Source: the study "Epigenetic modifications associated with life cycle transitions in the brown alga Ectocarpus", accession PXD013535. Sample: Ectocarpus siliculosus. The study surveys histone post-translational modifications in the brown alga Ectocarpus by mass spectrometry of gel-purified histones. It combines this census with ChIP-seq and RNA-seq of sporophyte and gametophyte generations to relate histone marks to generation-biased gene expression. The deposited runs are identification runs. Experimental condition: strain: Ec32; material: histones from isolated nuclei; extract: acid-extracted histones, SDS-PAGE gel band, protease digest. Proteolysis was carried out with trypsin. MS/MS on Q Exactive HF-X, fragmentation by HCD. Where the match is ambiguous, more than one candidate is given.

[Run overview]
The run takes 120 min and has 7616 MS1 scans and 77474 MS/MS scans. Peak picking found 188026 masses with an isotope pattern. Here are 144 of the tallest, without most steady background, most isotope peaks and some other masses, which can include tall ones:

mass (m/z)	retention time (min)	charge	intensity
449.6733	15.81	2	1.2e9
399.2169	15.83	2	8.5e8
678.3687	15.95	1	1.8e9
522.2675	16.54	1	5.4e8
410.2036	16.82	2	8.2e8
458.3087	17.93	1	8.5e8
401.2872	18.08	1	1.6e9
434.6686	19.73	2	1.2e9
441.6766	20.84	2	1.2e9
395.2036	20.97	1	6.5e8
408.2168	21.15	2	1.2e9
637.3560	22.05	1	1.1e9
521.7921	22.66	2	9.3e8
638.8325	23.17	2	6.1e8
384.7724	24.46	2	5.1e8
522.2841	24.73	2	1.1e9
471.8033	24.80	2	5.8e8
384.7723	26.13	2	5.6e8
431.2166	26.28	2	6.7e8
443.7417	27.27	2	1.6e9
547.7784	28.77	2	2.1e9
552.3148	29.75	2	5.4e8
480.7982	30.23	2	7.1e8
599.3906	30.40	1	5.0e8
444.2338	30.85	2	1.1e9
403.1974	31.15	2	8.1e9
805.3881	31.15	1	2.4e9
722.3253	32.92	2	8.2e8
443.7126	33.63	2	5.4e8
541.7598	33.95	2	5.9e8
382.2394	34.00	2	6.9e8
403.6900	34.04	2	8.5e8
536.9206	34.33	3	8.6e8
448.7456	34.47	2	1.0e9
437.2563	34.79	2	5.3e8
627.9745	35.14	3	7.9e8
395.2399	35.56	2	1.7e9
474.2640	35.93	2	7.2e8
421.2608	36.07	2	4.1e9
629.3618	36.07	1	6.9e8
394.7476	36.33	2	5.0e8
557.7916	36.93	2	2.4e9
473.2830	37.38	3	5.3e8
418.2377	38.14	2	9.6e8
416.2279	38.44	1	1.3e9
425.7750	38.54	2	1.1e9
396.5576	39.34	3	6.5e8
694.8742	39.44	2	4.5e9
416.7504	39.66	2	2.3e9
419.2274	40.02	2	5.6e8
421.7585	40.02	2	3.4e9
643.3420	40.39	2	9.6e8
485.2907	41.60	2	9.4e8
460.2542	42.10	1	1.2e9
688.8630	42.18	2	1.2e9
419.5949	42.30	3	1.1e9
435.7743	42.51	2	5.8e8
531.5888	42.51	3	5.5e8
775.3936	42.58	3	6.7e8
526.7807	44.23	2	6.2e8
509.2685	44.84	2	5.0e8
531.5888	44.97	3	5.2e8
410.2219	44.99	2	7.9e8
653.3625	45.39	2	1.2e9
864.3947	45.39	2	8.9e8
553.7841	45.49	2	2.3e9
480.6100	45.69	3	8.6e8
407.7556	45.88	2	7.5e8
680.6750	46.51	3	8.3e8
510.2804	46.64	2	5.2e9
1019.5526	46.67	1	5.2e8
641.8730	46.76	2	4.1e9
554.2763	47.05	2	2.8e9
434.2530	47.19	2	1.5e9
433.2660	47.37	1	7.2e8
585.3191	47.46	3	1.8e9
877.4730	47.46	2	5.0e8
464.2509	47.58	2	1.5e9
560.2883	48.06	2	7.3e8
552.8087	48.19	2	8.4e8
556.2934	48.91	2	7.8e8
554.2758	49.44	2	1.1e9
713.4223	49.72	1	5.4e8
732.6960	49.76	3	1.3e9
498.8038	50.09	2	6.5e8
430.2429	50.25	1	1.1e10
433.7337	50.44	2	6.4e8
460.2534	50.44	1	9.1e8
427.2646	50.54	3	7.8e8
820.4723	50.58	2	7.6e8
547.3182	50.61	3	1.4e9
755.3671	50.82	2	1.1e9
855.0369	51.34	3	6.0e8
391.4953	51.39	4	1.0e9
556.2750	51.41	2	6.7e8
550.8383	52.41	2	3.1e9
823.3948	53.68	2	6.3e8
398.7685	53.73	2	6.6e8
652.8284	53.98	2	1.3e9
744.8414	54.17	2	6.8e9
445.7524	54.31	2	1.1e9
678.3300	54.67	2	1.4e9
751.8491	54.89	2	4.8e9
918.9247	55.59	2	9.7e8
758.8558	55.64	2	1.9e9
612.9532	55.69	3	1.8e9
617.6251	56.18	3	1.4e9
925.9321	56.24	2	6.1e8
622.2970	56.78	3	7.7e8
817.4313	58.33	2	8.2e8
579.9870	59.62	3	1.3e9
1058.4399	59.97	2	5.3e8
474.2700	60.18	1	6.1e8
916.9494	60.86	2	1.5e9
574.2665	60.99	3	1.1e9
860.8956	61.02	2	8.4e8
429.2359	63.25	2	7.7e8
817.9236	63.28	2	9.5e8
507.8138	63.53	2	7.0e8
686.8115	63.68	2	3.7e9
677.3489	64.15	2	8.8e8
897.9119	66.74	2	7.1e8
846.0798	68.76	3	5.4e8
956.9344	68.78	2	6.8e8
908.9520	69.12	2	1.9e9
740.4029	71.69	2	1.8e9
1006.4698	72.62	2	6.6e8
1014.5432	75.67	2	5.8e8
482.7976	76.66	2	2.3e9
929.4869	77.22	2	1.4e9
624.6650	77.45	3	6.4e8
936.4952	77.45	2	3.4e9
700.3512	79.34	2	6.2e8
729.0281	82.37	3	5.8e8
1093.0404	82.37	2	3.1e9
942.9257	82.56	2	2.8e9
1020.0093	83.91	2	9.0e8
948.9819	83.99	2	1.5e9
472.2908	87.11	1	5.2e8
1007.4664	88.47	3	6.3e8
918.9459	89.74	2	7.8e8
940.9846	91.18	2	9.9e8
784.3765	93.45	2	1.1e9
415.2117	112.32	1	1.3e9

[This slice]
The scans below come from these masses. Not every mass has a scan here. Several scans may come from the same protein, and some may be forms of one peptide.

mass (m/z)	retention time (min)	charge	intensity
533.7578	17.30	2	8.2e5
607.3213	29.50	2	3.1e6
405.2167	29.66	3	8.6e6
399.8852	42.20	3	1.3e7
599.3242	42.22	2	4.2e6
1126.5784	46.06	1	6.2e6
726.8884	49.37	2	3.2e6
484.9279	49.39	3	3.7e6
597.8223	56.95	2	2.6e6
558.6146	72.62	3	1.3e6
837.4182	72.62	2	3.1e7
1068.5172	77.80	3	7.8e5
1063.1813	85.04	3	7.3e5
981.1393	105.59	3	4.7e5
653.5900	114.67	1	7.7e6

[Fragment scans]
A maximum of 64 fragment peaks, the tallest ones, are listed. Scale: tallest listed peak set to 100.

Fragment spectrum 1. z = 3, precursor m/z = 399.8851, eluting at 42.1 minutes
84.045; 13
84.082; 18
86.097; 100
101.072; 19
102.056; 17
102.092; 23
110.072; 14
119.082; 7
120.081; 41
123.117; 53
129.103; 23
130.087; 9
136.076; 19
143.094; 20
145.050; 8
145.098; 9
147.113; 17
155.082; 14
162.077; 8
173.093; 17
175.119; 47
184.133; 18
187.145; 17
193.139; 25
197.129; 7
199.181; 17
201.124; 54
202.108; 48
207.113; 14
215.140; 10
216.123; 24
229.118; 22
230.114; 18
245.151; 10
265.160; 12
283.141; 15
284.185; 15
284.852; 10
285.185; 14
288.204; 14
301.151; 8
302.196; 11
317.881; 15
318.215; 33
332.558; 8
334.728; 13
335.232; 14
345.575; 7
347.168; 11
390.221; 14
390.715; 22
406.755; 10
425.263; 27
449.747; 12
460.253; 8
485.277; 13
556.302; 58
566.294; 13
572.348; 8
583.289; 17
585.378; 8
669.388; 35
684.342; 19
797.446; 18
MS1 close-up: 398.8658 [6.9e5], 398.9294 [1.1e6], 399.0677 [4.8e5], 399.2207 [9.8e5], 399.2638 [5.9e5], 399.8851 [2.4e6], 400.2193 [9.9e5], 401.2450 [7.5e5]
Proposed peptide: VEATQIMHIR
Match confidence: 99%
Protein: ATP-dependent Clp protease proteolytic subunit (CLP, D7FX14)
Peak annotations: y1 +R (175.119); y2 +I (288.204); y3 +H (425.263); y4 +M (556.302); y5 +I (669.388); y6 +Q (797.446); y7++ +T (449.747); b2 +VE (229.118); y6-NH3++ (390.715); a2 (201.124); int(ATQ-H2O) (283.141); int(ATQ) (301.151); E-H2O immonium (84.045); L/I immonium (86.097); Q immonium (101.072); E immonium (102.056); H immonium (110.072)

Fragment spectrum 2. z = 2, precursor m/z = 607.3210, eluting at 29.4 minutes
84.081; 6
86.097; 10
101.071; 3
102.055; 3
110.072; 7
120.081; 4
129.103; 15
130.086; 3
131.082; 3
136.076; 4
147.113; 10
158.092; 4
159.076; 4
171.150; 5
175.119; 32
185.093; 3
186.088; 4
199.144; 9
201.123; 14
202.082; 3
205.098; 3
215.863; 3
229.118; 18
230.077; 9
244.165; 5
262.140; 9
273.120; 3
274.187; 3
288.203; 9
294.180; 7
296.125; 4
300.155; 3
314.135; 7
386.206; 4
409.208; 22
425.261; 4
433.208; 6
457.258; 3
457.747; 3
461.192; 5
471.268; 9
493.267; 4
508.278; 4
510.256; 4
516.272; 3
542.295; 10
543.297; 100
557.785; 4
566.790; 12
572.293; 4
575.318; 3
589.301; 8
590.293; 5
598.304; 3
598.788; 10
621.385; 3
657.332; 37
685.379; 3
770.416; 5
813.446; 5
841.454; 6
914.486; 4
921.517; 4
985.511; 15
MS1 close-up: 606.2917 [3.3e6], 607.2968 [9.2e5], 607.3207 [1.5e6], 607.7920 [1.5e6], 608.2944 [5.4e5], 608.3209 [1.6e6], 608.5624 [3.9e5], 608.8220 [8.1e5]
Against scan 1, this peptide measures about 15.99 Da heavier. Recurring here: that scan's b2, y1, y2 and y3. Shifted by that mass, divided by the ion's charge: that scan's y4 to 572.293, y5 to 685.379, y6 to 813.446, y7++ to 457.747.
Proposed peptide: VEATQIM(+15.99)HIR
Match confidence: 99%
Protein: ATP-dependent Clp protease proteolytic subunit (CLP, D7FX14)
Peak annotations: y1 +R (175.119); y2 +I (288.203); y3 +H (425.261); y4 +M(+15.99) (572.293); y5 +I (685.379); y6 +Q (813.446); y7 +T (914.486); y7++ (457.747); y8 +A (985.511); y8++ (493.267); y9++ +E (557.785); b2 +VE (229.118); b3 +A (300.155); y1-NH3 (158.092); y5-CH4SO (621.385); a2 (201.123); parent-CH4SO++ (575.318); L/I immonium (86.097); Q immonium (101.071); E immonium (102.055); H immonium (110.072)

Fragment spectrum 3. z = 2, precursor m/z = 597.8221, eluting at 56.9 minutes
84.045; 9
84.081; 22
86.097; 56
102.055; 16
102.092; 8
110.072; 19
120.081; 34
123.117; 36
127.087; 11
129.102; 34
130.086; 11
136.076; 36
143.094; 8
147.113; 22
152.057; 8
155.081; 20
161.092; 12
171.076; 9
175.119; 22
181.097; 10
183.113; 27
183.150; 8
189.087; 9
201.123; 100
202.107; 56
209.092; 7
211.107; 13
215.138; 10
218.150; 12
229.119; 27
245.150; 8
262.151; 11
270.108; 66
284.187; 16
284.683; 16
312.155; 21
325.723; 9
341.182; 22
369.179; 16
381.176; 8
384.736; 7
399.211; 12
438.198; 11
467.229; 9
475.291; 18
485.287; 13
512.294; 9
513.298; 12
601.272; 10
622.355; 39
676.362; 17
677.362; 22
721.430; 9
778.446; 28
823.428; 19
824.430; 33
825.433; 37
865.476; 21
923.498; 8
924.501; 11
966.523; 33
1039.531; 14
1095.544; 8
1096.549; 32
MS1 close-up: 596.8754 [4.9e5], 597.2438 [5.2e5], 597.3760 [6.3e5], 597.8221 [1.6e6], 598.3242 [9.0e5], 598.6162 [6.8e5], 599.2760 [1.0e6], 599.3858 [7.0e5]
Proposed peptide: EVTSGVFGSLAK
Match confidence: 99%
Protein: glutathione dehydrogenase (ascorbate) (Esi_0041_0089, D8LMV2)
Peak annotations: y1 +K (147.113); y2 +A (218.150); y5 +GSL (475.291); y6 +F (622.355); y7 +V (721.430); y8 +G (778.446); y9 +S (865.476); y10 +T (966.523); b2 +EV (229.119); y1-H2O (129.102); y1-NH3 (130.086); b2-H2O (211.107); b3-H2O (312.155); a1 (102.055); a2 (201.123); E-H2O immonium (84.045); K-NH3 immonium (84.081); L/I immonium (86.097); F immonium (120.081)

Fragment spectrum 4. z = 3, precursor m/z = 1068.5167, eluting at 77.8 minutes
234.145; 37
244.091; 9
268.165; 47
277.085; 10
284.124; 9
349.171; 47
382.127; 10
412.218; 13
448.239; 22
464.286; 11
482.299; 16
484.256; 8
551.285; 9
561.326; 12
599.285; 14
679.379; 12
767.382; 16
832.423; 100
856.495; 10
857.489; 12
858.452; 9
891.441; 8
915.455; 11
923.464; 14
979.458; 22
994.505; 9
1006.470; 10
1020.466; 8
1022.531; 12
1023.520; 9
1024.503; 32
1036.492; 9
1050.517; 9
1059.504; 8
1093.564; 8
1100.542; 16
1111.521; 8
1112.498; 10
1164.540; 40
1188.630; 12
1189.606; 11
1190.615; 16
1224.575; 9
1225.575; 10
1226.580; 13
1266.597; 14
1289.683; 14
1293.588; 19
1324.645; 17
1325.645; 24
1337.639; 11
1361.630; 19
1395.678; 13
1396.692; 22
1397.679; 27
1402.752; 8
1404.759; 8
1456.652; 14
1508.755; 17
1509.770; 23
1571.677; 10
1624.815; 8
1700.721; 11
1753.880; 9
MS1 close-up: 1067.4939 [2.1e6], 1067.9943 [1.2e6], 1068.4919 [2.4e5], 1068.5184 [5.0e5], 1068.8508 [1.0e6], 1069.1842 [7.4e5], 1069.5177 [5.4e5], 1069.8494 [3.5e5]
Proposed peptide: LTPVAPDAKPDWLVEDYEGQM(+15.99)PC(+71.04)LVDSK
Match confidence: 40%
Competing matches: other [60%]
Protein: glutathione dehydrogenase (ascorbate) (Esi_0041_0089, D8LMV2), if the peptide is right
Peak annotations: y2 +SK (234.145); y3 +D (349.171); y4 +V (448.239); y5 +L (561.326); y7 +PC(+71.04) (832.423); y8 +M(+15.99) (979.458); y10 +GQ (1164.540); y11 +E (1293.588); y12 +Y (1456.652); y13 +D (1571.677); y14 +E (1700.721); y23++ (1361.630); b5 (482.299); b13 (1404.759); y10-CH4SO (1100.542); b5-H2O (464.286); b22-NH3++ (1226.580); int(PVA) (268.165); int(APD) (284.124); int(PDAK) (412.218); int(PVAPDA) (551.285); int(PC(+71.04)LVD) (599.285)

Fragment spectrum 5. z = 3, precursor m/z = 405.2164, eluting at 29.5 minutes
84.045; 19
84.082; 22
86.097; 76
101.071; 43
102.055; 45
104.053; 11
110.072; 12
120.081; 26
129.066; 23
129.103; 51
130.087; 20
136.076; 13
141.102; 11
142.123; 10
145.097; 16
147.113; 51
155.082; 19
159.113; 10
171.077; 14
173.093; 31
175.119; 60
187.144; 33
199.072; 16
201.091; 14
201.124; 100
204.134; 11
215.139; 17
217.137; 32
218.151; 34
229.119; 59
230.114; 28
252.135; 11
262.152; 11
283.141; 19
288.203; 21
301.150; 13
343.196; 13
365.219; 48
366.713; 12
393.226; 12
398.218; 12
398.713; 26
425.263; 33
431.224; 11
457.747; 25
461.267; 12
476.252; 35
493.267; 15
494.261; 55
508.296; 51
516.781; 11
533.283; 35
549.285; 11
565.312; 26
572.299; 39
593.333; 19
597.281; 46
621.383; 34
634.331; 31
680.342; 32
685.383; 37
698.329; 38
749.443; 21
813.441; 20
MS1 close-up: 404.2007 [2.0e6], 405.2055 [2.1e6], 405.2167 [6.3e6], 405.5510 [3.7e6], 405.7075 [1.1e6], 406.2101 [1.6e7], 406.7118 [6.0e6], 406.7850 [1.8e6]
Same neutral mass as scan 2, in a different charge state and at about the same time. The peaks in common include that scan's y1, y2, y3, y4, y5, y6, y7++ and y8++.
Proposed peptide: VEATQIM(+15.99)HIR
Match confidence: 99%
Protein: ATP-dependent Clp protease proteolytic subunit (CLP, D7FX14)
Peak annotations: y1 +R (175.119); y2 +I (288.203); y3 +H (425.263); y4 +M(+15.99) (572.299); y5 +I (685.383); y5++ (343.196); y6 +Q (813.441); y7++ +T (457.747); y8++ +A (493.267); b2 +VE (229.119); y4-CH4SO (508.296); y5-CH4SO (621.383); y6-CH4SO (749.443); y6-NH3++ (398.713); y8-CH4SO++ (461.267); a2 (201.124); int(ATQ-H2O) (283.141); int(ATQ) (301.150); E-H2O immonium (84.045); L/I immonium (86.097); Q immonium (101.071); E immonium (102.055); M immonium (104.053); H immonium (110.072)

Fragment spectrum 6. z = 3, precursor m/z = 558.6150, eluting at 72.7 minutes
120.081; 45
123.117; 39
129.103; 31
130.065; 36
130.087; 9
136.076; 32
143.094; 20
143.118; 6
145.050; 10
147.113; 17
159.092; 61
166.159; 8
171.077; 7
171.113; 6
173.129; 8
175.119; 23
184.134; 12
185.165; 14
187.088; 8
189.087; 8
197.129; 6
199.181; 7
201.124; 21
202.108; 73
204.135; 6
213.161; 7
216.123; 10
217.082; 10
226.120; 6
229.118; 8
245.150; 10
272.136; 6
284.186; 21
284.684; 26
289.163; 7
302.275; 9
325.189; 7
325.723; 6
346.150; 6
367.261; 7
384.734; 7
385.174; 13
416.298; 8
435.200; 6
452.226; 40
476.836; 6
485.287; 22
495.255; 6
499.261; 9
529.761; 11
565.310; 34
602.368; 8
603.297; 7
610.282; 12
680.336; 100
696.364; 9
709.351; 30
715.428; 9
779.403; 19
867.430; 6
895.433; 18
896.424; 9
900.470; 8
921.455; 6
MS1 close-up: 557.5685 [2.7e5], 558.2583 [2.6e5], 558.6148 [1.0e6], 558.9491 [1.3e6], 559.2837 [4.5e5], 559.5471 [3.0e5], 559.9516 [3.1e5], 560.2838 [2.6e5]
Proposed peptide: VPGAPTADWVDIYNR
Match confidence: 99%
Protein: ATP-dependent Clp protease proteolytic subunit (CLP, D7FX14)
Peak annotations: y1 +R (175.119); y2 +N (289.163); y3 +Y (452.226); y4 +I (565.310); y5 +D (680.336); y6 +V (779.403); b2 +VP (197.129); b4 +GA (325.189); b8 (709.351); b9 +W (895.433); y2-NH3 (272.136); y3-NH3 (435.200); int(PGA) (226.120); int(PTAD) (385.174); int(PGAPTA) (495.255); Y immonium (136.076); W immonium (159.092)

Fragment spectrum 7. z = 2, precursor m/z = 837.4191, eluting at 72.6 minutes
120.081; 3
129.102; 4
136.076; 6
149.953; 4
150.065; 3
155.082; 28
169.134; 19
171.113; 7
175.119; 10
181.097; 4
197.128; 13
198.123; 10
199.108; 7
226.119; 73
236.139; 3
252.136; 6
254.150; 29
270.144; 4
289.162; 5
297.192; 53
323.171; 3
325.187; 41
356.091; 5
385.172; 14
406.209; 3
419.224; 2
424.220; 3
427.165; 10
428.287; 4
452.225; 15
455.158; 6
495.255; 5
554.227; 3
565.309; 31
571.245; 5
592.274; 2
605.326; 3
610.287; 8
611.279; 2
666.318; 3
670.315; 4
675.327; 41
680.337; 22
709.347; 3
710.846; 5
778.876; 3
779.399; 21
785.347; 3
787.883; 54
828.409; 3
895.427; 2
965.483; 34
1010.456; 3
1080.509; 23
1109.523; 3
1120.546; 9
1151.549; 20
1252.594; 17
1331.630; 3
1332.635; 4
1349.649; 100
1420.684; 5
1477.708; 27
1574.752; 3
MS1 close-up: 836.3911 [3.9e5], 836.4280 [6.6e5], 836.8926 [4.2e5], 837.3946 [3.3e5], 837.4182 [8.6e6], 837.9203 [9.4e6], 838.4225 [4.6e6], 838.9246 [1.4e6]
The same neutral mass as scan 6, in a different charge state and at about the same time. Recurring here: that scan's b8, b9, y1, y2, y3, y4, y5 and y6.
Proposed peptide: VPGAPTADWVDIYNR
Match confidence: 99%
Protein: ATP-dependent Clp protease proteolytic subunit (CLP, D7FX14)
Peak annotations: y1 +R (175.119); y2 +N (289.162); y3 +Y (452.225); y4 +I (565.309); y5 +D (680.337); y6 +V (779.399); y7 +W (965.483); y8 +D (1080.509); y9 +A (1151.549); y10 +T (1252.594); y11 +P (1349.649); y11++ (675.327); y12 +A (1420.684); y12++ (710.846); y13 +G (1477.708); y14 +P (1574.752); y14++ (787.883); b2 +VP (197.128); b3 +G (254.150); b4 +A (325.187); b8 (709.347); b9 +W (895.427); b11 +VD (1109.523); y11-H2O (1331.630); y11-H2O++ (666.318); y14-H2O++ (778.876); b3-H2O (236.139); a2 (169.134); a4 (297.192); parent-H2O++ (828.409); int(PG) (155.082); int(PT-CO) (171.113); int(PT-H2O) (181.097); int(PT) (199.108); int(PGA) (226.119); int(APT-H2O) (252.136); int(APT) (270.144); int(PGAP) (323.171); int(PTAD) (385.172); int(PGAPT) (424.220); int(PGAPTA) (495.255); int(PTADWV) (670.315); Y immonium (136.076); y11-H2O isotope (1332.635)

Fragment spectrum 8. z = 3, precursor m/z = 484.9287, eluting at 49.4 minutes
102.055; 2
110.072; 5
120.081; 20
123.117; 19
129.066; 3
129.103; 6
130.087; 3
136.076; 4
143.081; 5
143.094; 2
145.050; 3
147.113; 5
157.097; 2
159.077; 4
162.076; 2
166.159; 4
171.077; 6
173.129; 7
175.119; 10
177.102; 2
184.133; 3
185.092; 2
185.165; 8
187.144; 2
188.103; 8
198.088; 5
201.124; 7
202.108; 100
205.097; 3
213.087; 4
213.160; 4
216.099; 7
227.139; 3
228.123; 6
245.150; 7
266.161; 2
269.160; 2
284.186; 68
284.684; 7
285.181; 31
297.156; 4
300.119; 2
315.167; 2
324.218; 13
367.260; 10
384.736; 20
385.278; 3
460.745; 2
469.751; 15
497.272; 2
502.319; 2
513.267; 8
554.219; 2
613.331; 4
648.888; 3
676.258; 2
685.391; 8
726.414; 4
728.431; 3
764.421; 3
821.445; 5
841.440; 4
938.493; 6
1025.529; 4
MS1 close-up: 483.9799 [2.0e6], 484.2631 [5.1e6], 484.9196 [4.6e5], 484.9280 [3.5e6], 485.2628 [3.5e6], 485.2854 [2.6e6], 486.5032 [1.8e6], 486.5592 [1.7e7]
Proposed peptide: NTVISPDLESLHK
Match confidence: 99%
Protein: glutathione dehydrogenase (ascorbate) (Esi_0041_0089, D8LMV2)
Peak annotations: y1 +K (147.113); y5 (613.331); y6 +L (726.414); y7 +D (841.440); y8 +P (938.493); y8++ (469.751); y9 +S (1025.529); y9++ (513.267); b2 +NT (216.099); b3 +V (315.167); y1-H2O (129.103); y1-NH3 (130.087); y2-H2O (266.161); y8-H2O++ (460.745); b2-H2O (198.088); b3-H2O (297.156); b5-H2O (497.272); a2 (188.103); E immonium (102.055); H immonium (110.072)

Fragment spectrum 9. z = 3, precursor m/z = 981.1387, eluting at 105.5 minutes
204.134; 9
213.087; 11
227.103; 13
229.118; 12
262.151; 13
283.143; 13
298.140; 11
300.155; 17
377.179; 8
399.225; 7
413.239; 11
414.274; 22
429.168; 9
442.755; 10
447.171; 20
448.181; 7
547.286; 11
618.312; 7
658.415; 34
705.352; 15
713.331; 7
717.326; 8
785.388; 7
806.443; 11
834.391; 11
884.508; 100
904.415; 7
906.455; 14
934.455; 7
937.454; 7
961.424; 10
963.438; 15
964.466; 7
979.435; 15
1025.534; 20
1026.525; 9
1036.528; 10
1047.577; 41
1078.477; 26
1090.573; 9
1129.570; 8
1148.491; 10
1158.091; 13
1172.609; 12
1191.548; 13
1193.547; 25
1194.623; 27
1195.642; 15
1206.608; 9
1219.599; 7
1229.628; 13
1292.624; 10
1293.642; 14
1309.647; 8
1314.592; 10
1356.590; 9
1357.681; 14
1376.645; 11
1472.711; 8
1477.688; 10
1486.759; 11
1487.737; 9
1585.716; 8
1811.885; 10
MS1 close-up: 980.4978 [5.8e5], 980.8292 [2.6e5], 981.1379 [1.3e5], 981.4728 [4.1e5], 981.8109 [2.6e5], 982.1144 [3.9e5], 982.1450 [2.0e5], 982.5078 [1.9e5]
Proposed peptide: EAYTESANIVDYVEYFYPEPTLSIK
Match confidence: 90%
Protein: glutathione dehydrogenase (ascorbate) (Esi_0041_0089, D8LMV2)
Peak annotations: y6 (658.415); y8 +PE (884.508); y8++ (442.755); y9 +Y (1047.577); y10 +F (1194.623); y11 +Y (1357.681); y12 +E (1486.759); b9 (979.435); b11 +VD (1193.547); b12 +Y (1356.590); b9-H2O (961.424); int(PTLS) (399.225)

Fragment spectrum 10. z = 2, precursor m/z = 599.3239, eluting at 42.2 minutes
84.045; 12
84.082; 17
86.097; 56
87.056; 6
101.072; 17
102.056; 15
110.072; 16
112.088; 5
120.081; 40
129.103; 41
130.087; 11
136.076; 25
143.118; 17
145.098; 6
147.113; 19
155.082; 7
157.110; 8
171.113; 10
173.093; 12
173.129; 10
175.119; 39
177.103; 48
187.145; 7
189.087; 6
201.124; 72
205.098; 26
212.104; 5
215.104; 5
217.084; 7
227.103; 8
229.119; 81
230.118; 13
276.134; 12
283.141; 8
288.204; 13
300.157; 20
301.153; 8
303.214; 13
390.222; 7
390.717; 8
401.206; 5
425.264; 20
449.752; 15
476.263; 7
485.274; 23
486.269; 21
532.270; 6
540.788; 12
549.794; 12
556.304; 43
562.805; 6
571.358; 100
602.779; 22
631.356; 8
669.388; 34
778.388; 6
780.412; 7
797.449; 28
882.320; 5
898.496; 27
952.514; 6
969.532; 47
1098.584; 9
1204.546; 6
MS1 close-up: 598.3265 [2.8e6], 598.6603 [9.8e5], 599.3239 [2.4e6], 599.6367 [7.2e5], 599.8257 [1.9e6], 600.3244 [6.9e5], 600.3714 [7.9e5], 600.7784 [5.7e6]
The same neutral mass as scan 1, at another charge and at about the same time. Shared peaks include that scan's b2, y1, y2, y3, y4, y5, y6 and y7++.
Proposed peptide: VEATQIMHIR
Match confidence: 99%
Protein: ATP-dependent Clp protease proteolytic subunit (CLP, D7FX14)
Peak annotations: y1 +R (175.119); y2 +I (288.204); y3 +H (425.264); y4 +M (556.304); y5 +I (669.388); y6 +Q (797.449); y7 +T (898.496); y7++ (449.752); y8 +A (969.532); y8++ (485.274); y9 +E (1098.584); y9++ (549.794); b2 +VE (229.119); b3 +A (300.157); b4 +T (401.206); y1-H2O (157.110); y6-NH3++ (390.717); y8-NH3 (952.514); y8-H2O++ (476.263); y9-H2O++ (540.788); a2 (201.124); int(AT-CO) (145.098); int(AT-H2O) (155.082); int(AT) (173.093); int(ATQ-H2O) (283.141); int(ATQ) (301.153); E-H2O immonium (84.045); L/I immonium (86.097); Q immonium (101.072); E immonium (102.056); H immonium (110.072); R-NH3 immonium (112.088)

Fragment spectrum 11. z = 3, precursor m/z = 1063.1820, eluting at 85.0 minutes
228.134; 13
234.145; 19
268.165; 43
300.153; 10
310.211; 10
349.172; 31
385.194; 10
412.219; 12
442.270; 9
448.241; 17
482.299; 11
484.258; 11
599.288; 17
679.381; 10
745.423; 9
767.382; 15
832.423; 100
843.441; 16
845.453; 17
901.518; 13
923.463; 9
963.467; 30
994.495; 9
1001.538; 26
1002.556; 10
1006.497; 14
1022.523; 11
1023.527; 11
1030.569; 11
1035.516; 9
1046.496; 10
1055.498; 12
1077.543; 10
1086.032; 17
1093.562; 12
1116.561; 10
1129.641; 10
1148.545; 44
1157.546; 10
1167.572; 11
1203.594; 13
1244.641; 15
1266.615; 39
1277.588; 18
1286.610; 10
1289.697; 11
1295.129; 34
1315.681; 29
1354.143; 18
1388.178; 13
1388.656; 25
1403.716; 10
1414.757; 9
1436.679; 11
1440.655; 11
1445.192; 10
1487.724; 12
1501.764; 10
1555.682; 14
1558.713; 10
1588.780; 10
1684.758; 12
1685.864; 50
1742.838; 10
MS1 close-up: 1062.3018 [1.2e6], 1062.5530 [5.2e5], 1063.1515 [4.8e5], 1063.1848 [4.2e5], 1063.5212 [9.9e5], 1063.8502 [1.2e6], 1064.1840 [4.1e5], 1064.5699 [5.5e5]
Proposed peptide: LTPVAPDAKPDWLVEDYEGQMPC(+71.04)LVDSK
Match confidence: 40%
Competing matches: other [60%]
Protein: glutathione dehydrogenase (ascorbate) (Esi_0041_0089, D8LMV2), if the peptide is right
Peak annotations: y2 +SK (234.145); y3 +D (349.172); y4 +V (448.241); y7 +PC(+71.04)L (832.423); y8 +M (963.467); y10 +GQ (1148.545); y11 +E (1277.588); y12 +Y (1440.655); y13 +D (1555.682); b5 (482.299); int(PVA) (268.165); int(PC(+71.04)L) (385.194); int(PDAK) (412.219); int(PC(+71.04)LV) (484.258); int(PC(+71.04)LVD) (599.288)

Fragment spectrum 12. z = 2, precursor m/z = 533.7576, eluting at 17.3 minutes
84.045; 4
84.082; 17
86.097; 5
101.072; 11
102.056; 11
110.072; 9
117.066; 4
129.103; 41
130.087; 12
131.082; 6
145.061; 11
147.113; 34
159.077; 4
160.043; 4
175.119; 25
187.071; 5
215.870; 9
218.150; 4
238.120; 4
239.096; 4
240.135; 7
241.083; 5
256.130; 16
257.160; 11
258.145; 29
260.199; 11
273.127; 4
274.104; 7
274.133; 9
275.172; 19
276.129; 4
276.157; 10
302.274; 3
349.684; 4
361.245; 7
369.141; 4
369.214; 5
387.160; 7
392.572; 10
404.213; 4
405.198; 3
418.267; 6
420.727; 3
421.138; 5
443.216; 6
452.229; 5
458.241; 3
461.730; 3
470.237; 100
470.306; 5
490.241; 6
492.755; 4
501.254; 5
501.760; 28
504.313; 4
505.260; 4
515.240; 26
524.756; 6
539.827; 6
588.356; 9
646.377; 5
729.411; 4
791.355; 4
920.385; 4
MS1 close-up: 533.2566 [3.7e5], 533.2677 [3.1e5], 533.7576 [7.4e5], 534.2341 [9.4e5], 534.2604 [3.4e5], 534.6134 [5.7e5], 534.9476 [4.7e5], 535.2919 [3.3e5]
Proposed peptide: SGEM(+15.99)IKEEK
Match confidence: 99%
Protein: glutathione dehydrogenase (ascorbate) (Esi_0041_0089, D8LMV2)
Peak annotations: y1 +K (147.113); y2 +E (276.157); y3 +E (405.198); y5 +IK (646.377); y7++ +EM(+15.99) (461.730); y8++ +G (490.241); b2 +SG (145.061); b3 +E (274.104); b4 +M(+15.99) (421.138); b7 +IKE (791.355); y1-H2O (129.103); y1-NH3 (130.087); y2-H2O (258.145); y6-CH4SO (729.411); y8-CH4SO++ (458.241); a2 (117.066); parent-CH4SO++ (501.760); parent-H2O++ (524.756); E-H2O immonium (84.045); K-NH3 immonium (84.082); L/I immonium (86.097); E immonium (102.056)

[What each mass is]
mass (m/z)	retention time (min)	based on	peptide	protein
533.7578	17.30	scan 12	SGEM(+15.99)IKEEK	glutathione dehydrogenase (ascorbate) (D8LMV2)
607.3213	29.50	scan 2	VEATQIM(+15.99)HIR	CLP
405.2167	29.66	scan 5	VEATQIM(+15.99)HIR	CLP
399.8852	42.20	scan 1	VEATQIMHIR	CLP
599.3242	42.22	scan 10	VEATQIMHIR	CLP
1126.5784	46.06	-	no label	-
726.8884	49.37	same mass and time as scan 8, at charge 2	NTVISPDLESLHK	glutathione dehydrogenase (ascorbate) (D8LMV2)
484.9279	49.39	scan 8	NTVISPDLESLHK	glutathione dehydrogenase (ascorbate) (D8LMV2)
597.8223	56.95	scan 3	EVTSGVFGSLAK	glutathione dehydrogenase (ascorbate) (D8LMV2)
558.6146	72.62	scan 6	VPGAPTADWVDIYNR	CLP
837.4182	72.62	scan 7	VPGAPTADWVDIYNR	CLP
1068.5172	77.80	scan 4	LTPVAPDAKPDWLVEDYEGQM(+15.99)PC(+71.04)LVDSK (only a guess)	glutathione dehydrogenase (ascorbate) (D8LMV2), if the peptide is right
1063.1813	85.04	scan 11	LTPVAPDAKPDWLVEDYEGQMPC(+71.04)LVDSK (only a guess)	glutathione dehydrogenase (ascorbate) (D8LMV2), if the peptide is right
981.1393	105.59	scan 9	EAYTESANIVDYVEYFYPEPTLSIK	glutathione dehydrogenase (ascorbate) (D8LMV2)
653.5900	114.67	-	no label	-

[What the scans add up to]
- Scans 1, 2, 5, 6, 7 and 10: 2 peptides of ATP-dependent Clp protease proteolytic subunit (CLP, D7FX14). These scans cover residues 79-93 and 180-189 of its 237 residues.
- Scans 3, 8, 9 and 12: 4 peptides of glutathione dehydrogenase (ascorbate) (Esi_0041_0089, D8LMV2). These scans cover residues 83-91, 174-198, 208-219 and 283-295 of its 329 residues. Scans 4 and 11 may belong here too.